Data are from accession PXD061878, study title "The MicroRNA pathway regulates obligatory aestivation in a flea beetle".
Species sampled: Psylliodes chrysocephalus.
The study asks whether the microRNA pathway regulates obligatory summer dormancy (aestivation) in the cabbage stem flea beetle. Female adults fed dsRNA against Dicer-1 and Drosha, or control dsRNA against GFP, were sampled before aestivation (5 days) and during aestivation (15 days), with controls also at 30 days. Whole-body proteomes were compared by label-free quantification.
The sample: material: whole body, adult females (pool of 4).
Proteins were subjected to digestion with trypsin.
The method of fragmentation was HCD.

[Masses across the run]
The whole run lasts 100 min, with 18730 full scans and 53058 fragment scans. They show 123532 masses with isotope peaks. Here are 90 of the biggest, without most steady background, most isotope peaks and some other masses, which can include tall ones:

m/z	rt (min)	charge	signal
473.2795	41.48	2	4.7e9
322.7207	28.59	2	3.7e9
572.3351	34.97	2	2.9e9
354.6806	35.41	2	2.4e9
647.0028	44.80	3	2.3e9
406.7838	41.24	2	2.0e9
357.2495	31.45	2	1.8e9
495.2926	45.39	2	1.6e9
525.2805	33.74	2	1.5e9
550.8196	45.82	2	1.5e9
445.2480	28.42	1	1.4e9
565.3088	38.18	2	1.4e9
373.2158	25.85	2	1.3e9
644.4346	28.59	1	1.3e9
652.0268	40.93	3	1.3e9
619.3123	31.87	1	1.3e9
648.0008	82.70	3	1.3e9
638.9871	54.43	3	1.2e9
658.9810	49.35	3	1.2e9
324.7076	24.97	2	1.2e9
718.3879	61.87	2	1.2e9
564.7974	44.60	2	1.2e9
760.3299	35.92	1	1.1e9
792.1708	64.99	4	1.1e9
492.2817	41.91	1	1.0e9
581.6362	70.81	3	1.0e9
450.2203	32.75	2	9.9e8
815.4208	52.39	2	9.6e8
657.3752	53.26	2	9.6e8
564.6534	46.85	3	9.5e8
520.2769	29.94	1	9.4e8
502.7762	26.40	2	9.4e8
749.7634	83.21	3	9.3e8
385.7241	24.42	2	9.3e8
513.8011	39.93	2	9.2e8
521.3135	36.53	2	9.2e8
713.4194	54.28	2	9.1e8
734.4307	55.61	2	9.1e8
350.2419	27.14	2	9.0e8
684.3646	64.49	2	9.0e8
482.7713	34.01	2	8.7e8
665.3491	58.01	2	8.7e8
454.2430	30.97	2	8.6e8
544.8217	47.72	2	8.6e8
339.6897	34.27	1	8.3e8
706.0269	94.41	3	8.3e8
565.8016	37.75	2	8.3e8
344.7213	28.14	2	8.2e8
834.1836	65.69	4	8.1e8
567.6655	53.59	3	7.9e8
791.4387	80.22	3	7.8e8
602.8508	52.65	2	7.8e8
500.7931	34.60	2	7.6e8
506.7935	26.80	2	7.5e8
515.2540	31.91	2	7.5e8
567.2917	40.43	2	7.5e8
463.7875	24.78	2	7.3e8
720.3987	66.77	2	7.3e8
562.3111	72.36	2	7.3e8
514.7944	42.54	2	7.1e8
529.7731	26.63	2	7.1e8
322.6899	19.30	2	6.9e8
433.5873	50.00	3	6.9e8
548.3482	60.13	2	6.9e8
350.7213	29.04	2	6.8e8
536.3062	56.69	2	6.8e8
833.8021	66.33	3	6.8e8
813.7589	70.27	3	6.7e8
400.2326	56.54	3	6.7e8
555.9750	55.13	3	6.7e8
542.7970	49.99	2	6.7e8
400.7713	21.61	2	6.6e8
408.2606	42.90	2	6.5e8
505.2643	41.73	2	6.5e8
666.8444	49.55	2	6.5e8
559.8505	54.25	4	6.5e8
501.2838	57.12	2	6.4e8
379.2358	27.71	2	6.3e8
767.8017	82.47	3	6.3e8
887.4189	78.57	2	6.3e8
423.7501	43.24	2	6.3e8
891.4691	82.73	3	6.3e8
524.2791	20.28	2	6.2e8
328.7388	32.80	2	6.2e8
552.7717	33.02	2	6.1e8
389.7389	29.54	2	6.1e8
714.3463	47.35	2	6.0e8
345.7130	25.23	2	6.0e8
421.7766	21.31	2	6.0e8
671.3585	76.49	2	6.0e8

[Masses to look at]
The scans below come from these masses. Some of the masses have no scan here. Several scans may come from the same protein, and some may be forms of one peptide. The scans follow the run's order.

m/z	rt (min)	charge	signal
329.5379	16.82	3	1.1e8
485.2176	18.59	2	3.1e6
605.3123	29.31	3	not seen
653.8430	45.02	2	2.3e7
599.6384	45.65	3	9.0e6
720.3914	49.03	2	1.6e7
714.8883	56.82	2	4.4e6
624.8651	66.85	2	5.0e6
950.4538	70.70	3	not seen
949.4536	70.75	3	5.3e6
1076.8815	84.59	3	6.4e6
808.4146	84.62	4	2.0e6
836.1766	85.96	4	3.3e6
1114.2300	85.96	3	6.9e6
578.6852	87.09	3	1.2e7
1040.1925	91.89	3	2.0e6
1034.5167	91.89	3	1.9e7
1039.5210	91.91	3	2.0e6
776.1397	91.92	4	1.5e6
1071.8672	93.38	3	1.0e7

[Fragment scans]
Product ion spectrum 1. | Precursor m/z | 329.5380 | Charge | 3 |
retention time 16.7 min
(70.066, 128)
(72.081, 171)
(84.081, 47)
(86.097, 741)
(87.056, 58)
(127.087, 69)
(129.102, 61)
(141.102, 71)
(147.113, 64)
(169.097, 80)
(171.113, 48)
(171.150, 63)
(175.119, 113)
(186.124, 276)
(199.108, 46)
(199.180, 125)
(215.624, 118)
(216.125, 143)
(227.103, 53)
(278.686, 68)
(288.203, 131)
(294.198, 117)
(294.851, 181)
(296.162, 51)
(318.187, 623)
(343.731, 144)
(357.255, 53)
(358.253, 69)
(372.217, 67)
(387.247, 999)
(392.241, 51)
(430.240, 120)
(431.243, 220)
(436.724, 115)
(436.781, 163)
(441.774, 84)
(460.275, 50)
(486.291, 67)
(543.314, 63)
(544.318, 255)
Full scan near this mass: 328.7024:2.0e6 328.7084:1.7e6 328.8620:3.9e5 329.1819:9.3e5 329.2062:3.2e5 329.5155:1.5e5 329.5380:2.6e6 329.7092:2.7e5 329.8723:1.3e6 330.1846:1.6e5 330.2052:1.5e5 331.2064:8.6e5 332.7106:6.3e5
Call: unknown

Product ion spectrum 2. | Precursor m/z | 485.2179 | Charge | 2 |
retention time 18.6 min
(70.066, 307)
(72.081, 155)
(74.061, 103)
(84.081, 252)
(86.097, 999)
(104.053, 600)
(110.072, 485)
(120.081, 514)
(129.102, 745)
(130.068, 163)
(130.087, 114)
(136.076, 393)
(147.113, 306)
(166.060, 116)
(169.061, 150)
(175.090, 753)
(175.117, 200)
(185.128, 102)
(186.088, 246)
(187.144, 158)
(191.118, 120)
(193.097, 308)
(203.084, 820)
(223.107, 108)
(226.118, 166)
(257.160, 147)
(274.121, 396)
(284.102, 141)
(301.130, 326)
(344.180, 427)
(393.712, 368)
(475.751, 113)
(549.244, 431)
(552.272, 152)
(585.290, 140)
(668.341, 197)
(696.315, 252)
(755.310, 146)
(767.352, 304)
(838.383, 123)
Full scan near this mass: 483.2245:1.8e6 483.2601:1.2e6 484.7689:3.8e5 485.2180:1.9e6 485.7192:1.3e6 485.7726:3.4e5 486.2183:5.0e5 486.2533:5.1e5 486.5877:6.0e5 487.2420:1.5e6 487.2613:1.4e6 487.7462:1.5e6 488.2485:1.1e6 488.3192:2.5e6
Call: MAAFGAC[Carbamidomethyl]NK
Confidence: confident, 99%
Source protein: DRBM domain-containing protein (PSYICH_LOCUS13007, A0A9P0D1H4)
Ion assignments: 84.081 [K-NH3 immonium], 104.053 [M immonium], 120.081 [F immonium], 129.102 [y1-H2O], 130.087 [y1-NH3], 147.113 [y1], 175.090 [a2], 203.084 [b2], 274.121 [b3], 549.244 [b6], 696.315 [y6], 767.352 [y7], 838.383 [y8]

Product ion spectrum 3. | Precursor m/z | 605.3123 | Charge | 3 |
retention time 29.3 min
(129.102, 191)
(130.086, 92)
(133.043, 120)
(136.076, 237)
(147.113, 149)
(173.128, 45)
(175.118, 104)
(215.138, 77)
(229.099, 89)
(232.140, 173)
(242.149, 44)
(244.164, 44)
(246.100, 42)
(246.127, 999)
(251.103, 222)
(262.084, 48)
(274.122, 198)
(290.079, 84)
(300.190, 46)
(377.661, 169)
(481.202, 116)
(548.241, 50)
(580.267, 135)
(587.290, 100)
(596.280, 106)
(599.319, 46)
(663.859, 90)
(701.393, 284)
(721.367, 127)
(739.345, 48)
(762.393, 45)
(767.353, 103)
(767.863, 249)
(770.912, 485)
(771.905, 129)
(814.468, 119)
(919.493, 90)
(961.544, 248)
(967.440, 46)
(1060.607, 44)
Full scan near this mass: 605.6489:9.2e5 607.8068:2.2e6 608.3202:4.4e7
Call: C[Carbamidomethyl]IVDEHVFIGTGPNKK
Confidence: confident, 99%
Source protein: a variant or close relative of DRBM domain-containing protein (PSYICH_LOCUS13007, A0A9P0D1H4)
Ion assignments: 129.102 [y1-H2O], 130.086 [y1-NH3], 133.043 [a1], 147.113 [y1], 246.127 [a2], 274.122 [b2], 377.661 [b6++], 481.202 [internal VDEH], 599.319 [parent-H2O+++], 663.859 [y12++], 701.393 [y7], 721.367 [y13++], 762.393 [y14-NH3++], 770.912 [y14++], 814.468 [y8], 961.544 [y9], 1060.607 [y10]

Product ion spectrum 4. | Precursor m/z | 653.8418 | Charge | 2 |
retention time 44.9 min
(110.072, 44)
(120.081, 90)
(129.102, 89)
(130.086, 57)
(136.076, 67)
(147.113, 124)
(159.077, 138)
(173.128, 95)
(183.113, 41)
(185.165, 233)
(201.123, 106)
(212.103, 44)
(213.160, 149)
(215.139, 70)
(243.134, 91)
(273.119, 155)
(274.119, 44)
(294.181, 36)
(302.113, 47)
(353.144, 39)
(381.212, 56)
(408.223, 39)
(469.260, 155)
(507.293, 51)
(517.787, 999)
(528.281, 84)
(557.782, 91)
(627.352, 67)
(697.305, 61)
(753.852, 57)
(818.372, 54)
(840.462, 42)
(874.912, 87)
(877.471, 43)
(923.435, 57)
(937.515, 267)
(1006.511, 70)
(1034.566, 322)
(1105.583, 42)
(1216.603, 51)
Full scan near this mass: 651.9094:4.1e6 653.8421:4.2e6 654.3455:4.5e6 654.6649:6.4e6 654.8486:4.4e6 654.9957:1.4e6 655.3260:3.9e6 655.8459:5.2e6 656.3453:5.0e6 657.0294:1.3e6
Call: TGNPPNVVFSFK
Confidence: confident, 99%
Source protein: DRBM domain-containing protein (PSYICH_LOCUS13007, A0A9P0D1H4)
Ion assignments: 120.081 [F immonium], 129.102 [y1-H2O], 130.086 [y1-NH3], 147.113 [y1], 159.077 [b2], 212.103 [internal NP], 273.119 [b3], 294.181 [y2], 353.144 [b4-NH3], 381.212 [y3], 408.223 [internal PPNV], 469.260 [y8++], 507.293 [internal PPNVV], 517.787 [y9++], 528.281 [y4], 627.352 [y5], 840.462 [y7], 937.515 [y8], 1034.566 [y9]

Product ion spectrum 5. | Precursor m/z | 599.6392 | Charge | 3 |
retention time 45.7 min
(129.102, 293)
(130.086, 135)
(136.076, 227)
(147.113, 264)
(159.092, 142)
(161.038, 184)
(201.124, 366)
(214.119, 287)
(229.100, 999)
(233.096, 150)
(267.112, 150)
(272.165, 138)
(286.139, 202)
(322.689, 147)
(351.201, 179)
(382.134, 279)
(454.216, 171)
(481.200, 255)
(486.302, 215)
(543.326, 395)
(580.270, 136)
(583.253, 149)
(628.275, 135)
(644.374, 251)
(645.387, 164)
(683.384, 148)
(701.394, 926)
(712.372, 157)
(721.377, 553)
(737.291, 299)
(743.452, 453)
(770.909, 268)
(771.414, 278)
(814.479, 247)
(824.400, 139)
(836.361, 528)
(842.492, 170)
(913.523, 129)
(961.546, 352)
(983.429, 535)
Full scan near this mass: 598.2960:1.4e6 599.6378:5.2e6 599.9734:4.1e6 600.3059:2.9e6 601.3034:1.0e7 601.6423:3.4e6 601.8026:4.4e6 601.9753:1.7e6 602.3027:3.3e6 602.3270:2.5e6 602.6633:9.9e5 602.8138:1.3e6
Compared with scan 3, the neutral mass is about 17.02 Da lighter. Recurring here: that scan's y1, y7, y8, y9, y13++ and y14++.
Call: C[Pyro-carbamidomethyl]IVDEHVFIGTGPNKK
Confidence: leaning, 75%
Source protein: a variant or close relative of DRBM domain-containing protein (PSYICH_LOCUS13007, A0A9P0D1H4), if the peptide is right
Ion assignments: 129.102 [y1-H2O], 130.086 [y1-NH3], 147.113 [y1], 229.100 [a2], 272.165 [y5++], 322.689 [y6++], 351.201 [y7++], 382.134 [internal DEH], 481.200 [internal VDEH], 486.302 [y4], 543.326 [y5], 644.374 [y6], 683.384 [y7-H2O], 701.394 [y7], 712.372 [y13-H2O++], 721.377 [y13++], 737.291 [b6], 770.909 [y14++], 771.414 [y14++ iso1], 814.479 [y8], 836.361 [b7], 961.546 [y9], 983.429 [b8]

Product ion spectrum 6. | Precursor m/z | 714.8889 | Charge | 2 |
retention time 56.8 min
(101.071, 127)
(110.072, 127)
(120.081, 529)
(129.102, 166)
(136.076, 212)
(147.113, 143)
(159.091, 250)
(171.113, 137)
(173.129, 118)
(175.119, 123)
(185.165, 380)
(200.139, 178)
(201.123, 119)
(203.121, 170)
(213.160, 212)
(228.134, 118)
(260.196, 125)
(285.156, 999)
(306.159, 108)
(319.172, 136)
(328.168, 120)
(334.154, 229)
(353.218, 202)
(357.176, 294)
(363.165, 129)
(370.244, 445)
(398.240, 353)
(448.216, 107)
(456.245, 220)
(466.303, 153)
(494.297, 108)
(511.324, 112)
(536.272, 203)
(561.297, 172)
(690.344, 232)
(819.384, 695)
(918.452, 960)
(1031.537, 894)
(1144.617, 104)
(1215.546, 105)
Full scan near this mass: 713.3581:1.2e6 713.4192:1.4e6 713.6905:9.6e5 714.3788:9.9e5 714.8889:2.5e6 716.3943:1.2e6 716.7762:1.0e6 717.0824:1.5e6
Call: LGNILVEEIESGR
Confidence: confident, 99%
Source protein: Queuosine 5'-phosphate N-glycosylase/hydrolase (PSYICH_LOCUS757, A0A9P0CI64)
Ion assignments: 171.113 [b2], 175.119 [y1], 185.165 [internal LV-CO], 200.139 [internal NI-CO], 213.160 [internal LV], 228.134 [internal NI], 285.156 [b3], 319.172 [y3], 370.244 [a4], 398.240 [b4], 448.216 [y4], 494.297 [b5-NH3], 511.324 [b5], 561.297 [y5], 690.344 [y6], 819.384 [y7], 918.452 [y8], 1031.537 [y9], 1144.617 [y10]

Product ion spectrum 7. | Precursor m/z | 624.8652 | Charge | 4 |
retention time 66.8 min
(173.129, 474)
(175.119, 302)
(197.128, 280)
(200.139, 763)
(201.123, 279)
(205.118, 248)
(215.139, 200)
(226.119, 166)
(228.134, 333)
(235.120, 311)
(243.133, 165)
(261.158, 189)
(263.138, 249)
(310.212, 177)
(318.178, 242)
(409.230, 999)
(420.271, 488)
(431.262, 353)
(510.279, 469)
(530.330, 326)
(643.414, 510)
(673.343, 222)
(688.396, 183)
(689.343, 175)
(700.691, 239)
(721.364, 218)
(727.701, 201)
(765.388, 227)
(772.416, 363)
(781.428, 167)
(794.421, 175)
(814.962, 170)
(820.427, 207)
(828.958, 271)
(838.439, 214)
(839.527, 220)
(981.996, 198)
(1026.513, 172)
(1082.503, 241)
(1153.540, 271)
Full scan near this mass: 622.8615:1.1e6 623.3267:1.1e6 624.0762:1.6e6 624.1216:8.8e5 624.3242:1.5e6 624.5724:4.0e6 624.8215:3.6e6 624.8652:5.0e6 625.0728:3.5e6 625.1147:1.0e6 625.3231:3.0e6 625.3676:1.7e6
Call: NELHNLLDKPQLAGIPVLVLGNK as its M+1 isotope
Confidence: fairly confident, 90%
Source protein: ADP-ribosylation factor-like protein 8B-A (PSYICH_LOCUS15228, A0A9P0D696)
Ion assignments: 261.158 [y2], 310.212 [internal IPV], 318.178 [y3], 420.271 [y8++], 431.262 [y4], 530.330 [y5], 643.414 [y6], 721.364 [b6], 772.416 [b14++], 828.958 [b15++]

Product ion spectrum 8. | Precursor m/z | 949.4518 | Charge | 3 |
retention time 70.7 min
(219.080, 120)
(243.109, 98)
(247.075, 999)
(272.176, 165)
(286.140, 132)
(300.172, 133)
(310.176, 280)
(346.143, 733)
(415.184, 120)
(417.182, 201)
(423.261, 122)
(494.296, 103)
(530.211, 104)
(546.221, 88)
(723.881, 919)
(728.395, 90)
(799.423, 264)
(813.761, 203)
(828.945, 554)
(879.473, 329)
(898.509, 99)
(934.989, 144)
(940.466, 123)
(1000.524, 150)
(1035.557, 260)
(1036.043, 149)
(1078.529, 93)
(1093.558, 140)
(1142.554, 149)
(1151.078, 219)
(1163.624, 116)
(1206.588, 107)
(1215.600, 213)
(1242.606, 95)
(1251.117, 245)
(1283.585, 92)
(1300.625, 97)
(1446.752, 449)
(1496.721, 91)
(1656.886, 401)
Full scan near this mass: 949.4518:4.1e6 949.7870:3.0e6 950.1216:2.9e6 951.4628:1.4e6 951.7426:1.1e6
Call: unidentified

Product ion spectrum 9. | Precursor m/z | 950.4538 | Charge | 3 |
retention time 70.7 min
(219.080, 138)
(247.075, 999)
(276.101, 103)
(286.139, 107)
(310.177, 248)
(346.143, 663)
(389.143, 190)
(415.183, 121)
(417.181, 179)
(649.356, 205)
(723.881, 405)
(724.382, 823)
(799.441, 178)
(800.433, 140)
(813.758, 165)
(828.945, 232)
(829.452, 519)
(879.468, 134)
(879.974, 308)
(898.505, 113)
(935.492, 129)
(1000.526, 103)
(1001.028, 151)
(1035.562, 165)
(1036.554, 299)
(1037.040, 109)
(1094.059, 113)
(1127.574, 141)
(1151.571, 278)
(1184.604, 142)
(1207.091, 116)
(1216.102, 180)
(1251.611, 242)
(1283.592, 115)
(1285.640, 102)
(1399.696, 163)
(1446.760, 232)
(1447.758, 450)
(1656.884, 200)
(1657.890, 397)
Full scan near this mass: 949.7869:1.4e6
Call: MDVAEDDANQSP[Oxidation]LPWQHVASFALYK as its M+1 isotope
Confidence: fairly confident, 85%
Source protein: DRBM domain-containing protein (PSYICH_LOCUS13007, A0A9P0D1H4)
Ion assignments: 219.080 [a2], 247.075 [b2], 286.139 [internal DVA], 310.177 [y2], 346.143 [b3], 415.183 [internal DVAE], 417.181 [b4], 723.881 [y12++], 724.382 [y12++ iso1], 799.441 [y7], 898.505 [y8], 935.492 [y16-H2O++], 1035.562 [y9], 1037.040 [y18++], 1446.760 [y12], 1447.758 [y12 iso1]

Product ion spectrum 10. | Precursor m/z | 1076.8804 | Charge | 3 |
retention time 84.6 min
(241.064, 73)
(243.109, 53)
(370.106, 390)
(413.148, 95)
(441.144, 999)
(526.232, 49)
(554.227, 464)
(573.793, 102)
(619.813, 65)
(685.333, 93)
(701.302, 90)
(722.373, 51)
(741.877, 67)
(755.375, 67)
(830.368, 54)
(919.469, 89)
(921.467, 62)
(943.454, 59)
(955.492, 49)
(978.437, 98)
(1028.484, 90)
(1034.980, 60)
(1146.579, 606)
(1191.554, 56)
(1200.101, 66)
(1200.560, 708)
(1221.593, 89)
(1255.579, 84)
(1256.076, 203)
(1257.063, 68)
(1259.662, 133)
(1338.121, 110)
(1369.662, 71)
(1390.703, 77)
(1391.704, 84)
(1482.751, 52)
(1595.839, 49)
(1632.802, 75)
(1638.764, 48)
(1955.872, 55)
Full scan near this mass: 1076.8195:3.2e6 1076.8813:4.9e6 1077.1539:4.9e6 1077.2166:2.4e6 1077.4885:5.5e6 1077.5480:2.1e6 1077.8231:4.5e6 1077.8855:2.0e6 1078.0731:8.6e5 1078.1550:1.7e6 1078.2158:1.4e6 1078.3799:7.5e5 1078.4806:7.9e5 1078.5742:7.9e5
Call: KMPDNAGSINPLMLINQMLPQAQFEEIGK as its M+1 isotope
Confidence: fairly confident, 90%
Source protein: a variant or close relative of DRBM domain-containing protein (PSYICH_LOCUS13007, A0A9P0D1H4)
Ion assignments: 243.109 [internal NAG], 573.793 [y10++], 619.813 [b12++], 685.333 [b13++], 722.373 [y6], 741.877 [b14++], 919.469 [b17++], 921.467 [y8], 1028.484 [b10], 1146.579 [y10], 1221.593 [b12-NH3], 1259.662 [y11], 1369.662 [b13], 1390.703 [y12], 1391.704 [y12 iso1], 1482.751 [b14], 1595.839 [b15], 1632.802 [y14]

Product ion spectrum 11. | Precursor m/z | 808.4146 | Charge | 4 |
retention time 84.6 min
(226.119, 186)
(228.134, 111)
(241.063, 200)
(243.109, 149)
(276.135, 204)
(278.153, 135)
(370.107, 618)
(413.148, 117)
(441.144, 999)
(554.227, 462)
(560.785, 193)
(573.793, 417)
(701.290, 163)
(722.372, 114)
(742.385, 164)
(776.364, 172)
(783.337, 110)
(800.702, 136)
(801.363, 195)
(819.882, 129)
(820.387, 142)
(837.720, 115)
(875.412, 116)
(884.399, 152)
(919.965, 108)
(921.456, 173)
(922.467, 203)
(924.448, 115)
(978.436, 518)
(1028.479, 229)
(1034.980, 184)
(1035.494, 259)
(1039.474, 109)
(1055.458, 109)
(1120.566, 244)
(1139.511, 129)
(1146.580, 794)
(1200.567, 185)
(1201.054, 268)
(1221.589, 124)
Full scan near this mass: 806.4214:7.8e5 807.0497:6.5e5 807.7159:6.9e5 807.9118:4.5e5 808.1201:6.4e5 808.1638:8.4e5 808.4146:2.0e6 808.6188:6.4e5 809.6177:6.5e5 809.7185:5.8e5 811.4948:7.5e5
Call: KMPDNAGSINPLMLINQMLPQAQFEEIGK as its M+3 isotope
Confidence: tentative, 55%
Source protein: a variant or close relative of DRBM domain-containing protein (PSYICH_LOCUS13007, A0A9P0D1H4), if the peptide is right
Ion assignments: 243.109 [internal NAG], 573.793 [y10++], 722.372 [y6], 783.337 [b8-H2O], 801.363 [b8], 921.456 [y8], 922.467 [y8 iso1], 1028.479 [b10], 1146.580 [y10], 1221.589 [b12-NH3]

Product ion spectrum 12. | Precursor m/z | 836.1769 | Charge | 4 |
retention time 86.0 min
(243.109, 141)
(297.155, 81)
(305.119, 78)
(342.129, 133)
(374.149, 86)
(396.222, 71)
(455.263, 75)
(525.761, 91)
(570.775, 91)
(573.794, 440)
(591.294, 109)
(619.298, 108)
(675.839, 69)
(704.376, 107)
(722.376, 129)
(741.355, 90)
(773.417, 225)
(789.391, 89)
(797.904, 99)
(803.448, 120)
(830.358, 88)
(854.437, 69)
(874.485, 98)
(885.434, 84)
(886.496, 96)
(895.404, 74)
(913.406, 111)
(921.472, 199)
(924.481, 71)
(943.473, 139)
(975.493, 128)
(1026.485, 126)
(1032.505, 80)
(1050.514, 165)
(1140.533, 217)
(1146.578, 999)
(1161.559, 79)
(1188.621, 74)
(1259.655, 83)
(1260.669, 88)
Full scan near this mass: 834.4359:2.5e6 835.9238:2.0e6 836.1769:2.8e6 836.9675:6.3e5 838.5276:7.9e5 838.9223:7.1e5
Call: KMPDNPETINPLMLINQMLPQAQFEEIGK as its M+2 isotope
Confidence: fairly confident, 90%
Source protein: DRBM domain-containing protein (PSYICH_LOCUS13007, A0A9P0D1H4)
Ion assignments: 243.109 [internal NQ], 297.155 [internal PQA], 374.149 [internal NQM], 570.775 [b10++], 573.794 [y10++], 619.298 [b11++], 675.839 [b12++], 722.376 [y6], 741.355 [b13++], 789.391 [b14-NH3++], 797.904 [b14++], 854.437 [b15++], 895.404 [b8-H2O], 913.406 [b8], 921.472 [y8], 975.493 [b17++], 1026.485 [b9], 1032.505 [y9-NH3], 1140.533 [b10], 1146.578 [y10], 1259.655 [y11], 1260.669 [y11 iso1]

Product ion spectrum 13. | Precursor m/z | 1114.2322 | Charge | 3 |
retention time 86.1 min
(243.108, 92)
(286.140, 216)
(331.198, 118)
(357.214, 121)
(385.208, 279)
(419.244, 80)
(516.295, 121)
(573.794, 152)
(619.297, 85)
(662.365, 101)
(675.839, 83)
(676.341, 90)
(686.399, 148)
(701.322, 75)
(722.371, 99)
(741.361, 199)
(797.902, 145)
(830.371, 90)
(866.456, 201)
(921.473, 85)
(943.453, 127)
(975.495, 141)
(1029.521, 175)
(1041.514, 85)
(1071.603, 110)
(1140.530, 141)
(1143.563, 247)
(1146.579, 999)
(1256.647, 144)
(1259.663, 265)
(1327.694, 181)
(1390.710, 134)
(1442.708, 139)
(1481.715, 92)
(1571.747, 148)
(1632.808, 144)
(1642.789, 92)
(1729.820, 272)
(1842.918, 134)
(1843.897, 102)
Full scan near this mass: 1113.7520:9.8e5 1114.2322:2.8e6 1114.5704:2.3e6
Call: KMPDNPETINPLMLINQMLPQAQFEEIGK as its M+1 isotope
Confidence: fairly confident, 90%
Source protein: DRBM domain-containing protein (PSYICH_LOCUS13007, A0A9P0D1H4)
Ion assignments: 243.108 [internal NQ], 573.794 [y10++], 619.297 [b11++], 675.839 [b12++], 676.341 [b12++ iso1], 701.322 [internal PQAQFE], 722.371 [y6], 741.361 [b13++], 797.902 [b14++], 921.473 [y8], 975.495 [b17++], 1140.530 [b10], 1146.579 [y10], 1259.663 [y11], 1390.710 [y12], 1481.715 [b13], 1632.808 [y14]

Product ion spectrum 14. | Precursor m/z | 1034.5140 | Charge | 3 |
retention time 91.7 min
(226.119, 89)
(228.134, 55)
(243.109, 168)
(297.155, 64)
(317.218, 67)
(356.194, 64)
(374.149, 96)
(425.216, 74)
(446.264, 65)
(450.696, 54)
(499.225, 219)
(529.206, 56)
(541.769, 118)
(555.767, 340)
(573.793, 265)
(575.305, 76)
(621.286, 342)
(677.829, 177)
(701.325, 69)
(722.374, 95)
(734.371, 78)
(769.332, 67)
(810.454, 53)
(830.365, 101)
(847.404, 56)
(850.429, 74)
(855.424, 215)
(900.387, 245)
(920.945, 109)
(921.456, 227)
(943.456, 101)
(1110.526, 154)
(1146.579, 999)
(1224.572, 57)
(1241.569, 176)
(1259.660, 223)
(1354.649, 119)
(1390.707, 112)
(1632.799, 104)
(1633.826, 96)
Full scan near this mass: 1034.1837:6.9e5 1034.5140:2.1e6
Call: MPDNAGSINPLMLINQMLPQAQFEEIGK as its M+2 isotope
Confidence: fairly confident, 90%
Close rivals: PMDNAGSINPLMLINQMLPQAQFEEIGK as its M+2 isotope (doubtful, 10%)
The peaks leave doubt about the order of one residue pair.
Source protein: a variant or close relative of DRBM domain-containing protein (PSYICH_LOCUS13007, A0A9P0D1H4)
Ion assignments (first sequence): 226.119 [internal PQ], 228.134 [internal IN], 243.109 [internal NQ], 297.155 [internal PQA], 317.218 [y3], 356.194 [internal INQ], 374.149 [internal NQM], 425.216 [internal PQAQ], 446.264 [y4], 529.206 [b5], 573.793 [y10++], 575.305 [y5], 701.325 [internal PQAQFE], 722.374 [y6], 850.429 [y7], 900.387 [b9], 921.456 [y8], 1110.526 [b11], 1146.579 [y10], 1241.569 [b12], 1259.660 [y11], 1354.649 [b13], 1390.707 [y12], 1632.799 [y14]

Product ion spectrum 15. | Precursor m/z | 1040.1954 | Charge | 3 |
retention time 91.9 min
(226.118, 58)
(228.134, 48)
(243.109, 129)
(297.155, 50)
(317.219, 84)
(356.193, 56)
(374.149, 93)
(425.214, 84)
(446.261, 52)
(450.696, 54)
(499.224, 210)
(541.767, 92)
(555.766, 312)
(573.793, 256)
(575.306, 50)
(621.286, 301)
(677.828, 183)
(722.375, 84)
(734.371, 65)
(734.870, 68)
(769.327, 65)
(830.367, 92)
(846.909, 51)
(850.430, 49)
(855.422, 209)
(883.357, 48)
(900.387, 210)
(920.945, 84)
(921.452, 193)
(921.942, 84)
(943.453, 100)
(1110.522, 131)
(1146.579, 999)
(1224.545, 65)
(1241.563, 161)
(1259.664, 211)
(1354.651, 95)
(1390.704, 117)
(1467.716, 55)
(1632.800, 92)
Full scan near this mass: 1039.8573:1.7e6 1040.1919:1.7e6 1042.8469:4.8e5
Call: MPDNAGSINPLMLINQM[Oxidation]LPQAQFEEIGK as its M+3 isotope
Confidence: leaning, 80%
Close rivals: PMDNAGSINPLMLINQM[Oxidation]LPQAQFEEIGK as its M+3 isotope (doubtful, 10%)
The peaks leave doubt about the order of one residue pair.
Source protein: a variant or close relative of DRBM domain-containing protein (PSYICH_LOCUS13007, A0A9P0D1H4), if the peptide is right
Ion assignments (first sequence): 226.118 [internal PQ], 228.134 [internal IN], 243.109 [internal NQ], 297.155 [internal PQA], 317.219 [y3], 356.193 [internal INQ], 425.214 [internal PQAQ], 446.261 [y4], 573.793 [y10++], 575.306 [y5], 722.375 [y6], 850.430 [y7], 883.357 [b9-NH3], 900.387 [b9], 1110.522 [b11], 1146.579 [y10], 1224.545 [b12-NH3], 1241.563 [b12], 1259.664 [y11], 1354.651 [b13]

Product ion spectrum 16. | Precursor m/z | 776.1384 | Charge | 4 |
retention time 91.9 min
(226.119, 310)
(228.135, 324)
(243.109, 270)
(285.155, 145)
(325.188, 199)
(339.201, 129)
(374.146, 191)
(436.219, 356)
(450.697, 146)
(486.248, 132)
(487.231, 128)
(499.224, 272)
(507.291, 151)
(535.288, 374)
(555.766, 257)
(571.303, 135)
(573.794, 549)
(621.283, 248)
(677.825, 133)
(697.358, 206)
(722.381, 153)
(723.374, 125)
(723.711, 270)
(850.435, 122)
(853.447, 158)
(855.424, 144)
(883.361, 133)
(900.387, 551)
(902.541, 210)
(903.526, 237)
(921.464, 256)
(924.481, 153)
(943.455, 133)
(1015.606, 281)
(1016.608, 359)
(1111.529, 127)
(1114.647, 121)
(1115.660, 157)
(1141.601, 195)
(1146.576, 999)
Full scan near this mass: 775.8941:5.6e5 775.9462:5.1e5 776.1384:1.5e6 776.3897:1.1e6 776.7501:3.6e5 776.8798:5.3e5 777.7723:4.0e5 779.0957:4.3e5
Call: MPDNAGSINPLMLINQMLPQAQFEEIGK as its M+2 isotope
Confidence: tentative, 55%
Source protein: a variant or close relative of DRBM domain-containing protein (PSYICH_LOCUS13007, A0A9P0D1H4), if the peptide is right
Ion assignments: 243.109 [internal NAG], 325.188 [internal INP], 339.201 [internal LPQ], 374.146 [internal NQM], 487.231 [internal INQM], 573.794 [y10++], 722.381 [y6], 850.435 [y7], 883.361 [b9-NH3], 900.387 [b9], 921.464 [y8], 1146.576 [y10]

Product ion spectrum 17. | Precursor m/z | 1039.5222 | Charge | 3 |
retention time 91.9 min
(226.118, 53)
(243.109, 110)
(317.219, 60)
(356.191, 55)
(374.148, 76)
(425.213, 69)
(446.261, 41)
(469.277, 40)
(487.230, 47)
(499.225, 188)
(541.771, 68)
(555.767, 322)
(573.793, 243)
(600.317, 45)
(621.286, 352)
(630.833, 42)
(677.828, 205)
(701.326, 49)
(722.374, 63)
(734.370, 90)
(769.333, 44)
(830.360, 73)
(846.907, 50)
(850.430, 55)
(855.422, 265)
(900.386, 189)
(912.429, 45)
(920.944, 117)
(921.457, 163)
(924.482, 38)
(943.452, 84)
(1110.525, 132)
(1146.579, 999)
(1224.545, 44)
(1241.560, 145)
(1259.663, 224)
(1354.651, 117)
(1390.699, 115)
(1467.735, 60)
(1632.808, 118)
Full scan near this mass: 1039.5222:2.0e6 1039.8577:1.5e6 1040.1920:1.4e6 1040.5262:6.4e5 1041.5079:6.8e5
Call: MPDNAGSINPLMLINQM[Oxidation]LPQAQFEEIGK as its M+1 isotope
Confidence: leaning, 80%
Close rivals: PMDNAGSINPLMLINQM[Oxidation]LPQAQFEEIGK as its M+1 isotope (doubtful, 10%)
The peaks leave doubt about the order of one residue pair.
Source protein: a variant or close relative of DRBM domain-containing protein (PSYICH_LOCUS13007, A0A9P0D1H4), if the peptide is right
Ion assignments (first sequence): 226.118 [internal PQ], 243.109 [internal NQ], 317.219 [y3], 356.191 [internal INQ], 425.213 [internal PQAQ], 446.261 [y4], 469.277 [internal LINQ], 573.793 [y10++], 701.326 [internal PQAQFE], 722.374 [y6], 850.430 [y7], 900.386 [b9], 1110.525 [b11], 1146.579 [y10], 1224.545 [b12-NH3], 1241.560 [b12], 1259.663 [y11], 1354.651 [b13], 1467.735 [b14]

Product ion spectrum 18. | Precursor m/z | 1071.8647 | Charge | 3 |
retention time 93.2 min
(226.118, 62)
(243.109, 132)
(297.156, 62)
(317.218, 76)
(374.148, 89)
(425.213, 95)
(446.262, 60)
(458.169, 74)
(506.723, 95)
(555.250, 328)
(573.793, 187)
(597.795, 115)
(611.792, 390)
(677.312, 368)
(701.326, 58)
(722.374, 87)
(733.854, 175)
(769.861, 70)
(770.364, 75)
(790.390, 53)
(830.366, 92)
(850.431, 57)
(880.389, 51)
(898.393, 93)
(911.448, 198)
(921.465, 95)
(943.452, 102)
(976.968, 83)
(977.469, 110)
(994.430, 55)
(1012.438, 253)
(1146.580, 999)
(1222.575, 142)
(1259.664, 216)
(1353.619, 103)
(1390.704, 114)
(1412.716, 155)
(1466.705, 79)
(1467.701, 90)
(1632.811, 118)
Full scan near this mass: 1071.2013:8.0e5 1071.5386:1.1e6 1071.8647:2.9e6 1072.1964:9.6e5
Call: MPDNPETINPLMLINQMLPQAQFEEIGK as its M+2 isotope
Confidence: tentative, 50%
Close rivals: PMDNPETINPLMLINQMLPQAQFEEIGK as its M+2 isotope (tentative, 45%)
The peaks leave doubt about the order of one residue pair.
Source protein: DRBM domain-containing protein (PSYICH_LOCUS13007, A0A9P0D1H4), if the peptide is right
Ion assignments (first sequence): 226.118 [internal PQ], 243.109 [internal NQ], 297.156 [internal PQA], 317.218 [y3], 374.148 [internal NQM], 425.213 [internal PQAQ], 446.262 [y4], 458.169 [b4], 573.793 [y10++], 701.326 [internal PQAQFE], 722.374 [y6], 850.431 [y7], 880.389 [b8-H2O], 898.393 [b8], 921.465 [y8], 994.430 [b9-H2O], 1012.438 [b9], 1146.580 [y10], 1222.575 [b11], 1259.664 [y11], 1353.619 [b12], 1390.704 [y12], 1466.705 [b13], 1467.701 [b13 iso1], 1632.811 [y14]

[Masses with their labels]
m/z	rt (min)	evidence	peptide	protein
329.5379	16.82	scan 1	unknown	-
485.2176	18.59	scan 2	MAAFGAC[Carbamidomethyl]NK	DRBM domain-containing protein (A0A9P0D1H4)
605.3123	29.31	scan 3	C[Carbamidomethyl]IVDEHVFIGTGPNKK	a variant or close relative of DRBM domain-containing protein (A0A9P0D1H4)
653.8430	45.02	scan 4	TGNPPNVVFSFK	DRBM domain-containing protein (A0A9P0D1H4)
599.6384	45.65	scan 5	C[Pyro-carbamidomethyl]IVDEHVFIGTGPNKK (uncertain)	a variant or close relative of DRBM domain-containing protein (A0A9P0D1H4), if the peptide is right
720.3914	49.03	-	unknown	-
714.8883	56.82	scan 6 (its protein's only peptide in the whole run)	LGNILVEEIESGR	Queuosine 5'-phosphate N-glycosylase/hydrolase (A0A9P0CI64) (rests on one peptide)
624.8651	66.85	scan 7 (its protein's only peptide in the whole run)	NELHNLLDKPQLAGIPVLVLGNK as its M+1 isotope	ADP-ribosylation factor-like protein 8B-A (A0A9P0D696) (rests on one peptide)
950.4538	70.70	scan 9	MDVAEDDANQSP[Oxidation]LPWQHVASFALYK as its M+1 isotope	DRBM domain-containing protein (A0A9P0D1H4)
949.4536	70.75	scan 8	unknown	-
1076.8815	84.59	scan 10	KMPDNAGSINPLMLINQMLPQAQFEEIGK as its M+1 isotope	a variant or close relative of DRBM domain-containing protein (A0A9P0D1H4)
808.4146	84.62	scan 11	KMPDNAGSINPLMLINQMLPQAQFEEIGK as its M+3 isotope (uncertain)	a variant or close relative of DRBM domain-containing protein (A0A9P0D1H4), if the peptide is right
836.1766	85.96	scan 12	KMPDNPETINPLMLINQMLPQAQFEEIGK as its M+2 isotope	DRBM domain-containing protein (A0A9P0D1H4)
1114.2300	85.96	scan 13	KMPDNPETINPLMLINQMLPQAQFEEIGK as its M+1 isotope	DRBM domain-containing protein (A0A9P0D1H4)
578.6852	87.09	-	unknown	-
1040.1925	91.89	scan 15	MPDNAGSINPLMLINQM[Oxidation]LPQAQFEEIGK as its M+3 isotope (uncertain)	a variant or close relative of DRBM domain-containing protein (A0A9P0D1H4), if the peptide is right
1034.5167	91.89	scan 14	MPDNAGSINPLMLINQMLPQAQFEEIGK as its M+2 isotope	a variant or close relative of DRBM domain-containing protein (A0A9P0D1H4)
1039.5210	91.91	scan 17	MPDNAGSINPLMLINQM[Oxidation]LPQAQFEEIGK as its M+1 isotope (uncertain)	a variant or close relative of DRBM domain-containing protein (A0A9P0D1H4), if the peptide is right
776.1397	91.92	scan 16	MPDNAGSINPLMLINQMLPQAQFEEIGK as its M+2 isotope (uncertain)	a variant or close relative of DRBM domain-containing protein (A0A9P0D1H4), if the peptide is right
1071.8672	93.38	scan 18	MPDNPETINPLMLINQMLPQAQFEEIGK as its M+2 isotope (uncertain)	DRBM domain-containing protein (A0A9P0D1H4), if the peptide is right

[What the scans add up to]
- Scans 2, 3, 4, 9, 10, 12, 13 and 14: 7 peptides of DRBM domain-containing protein (PSYICH_LOCUS13007, A0A9P0D1H4) or of its close relatives. Scans 5, 11, 15, 16, 17 and 18 may belong here too.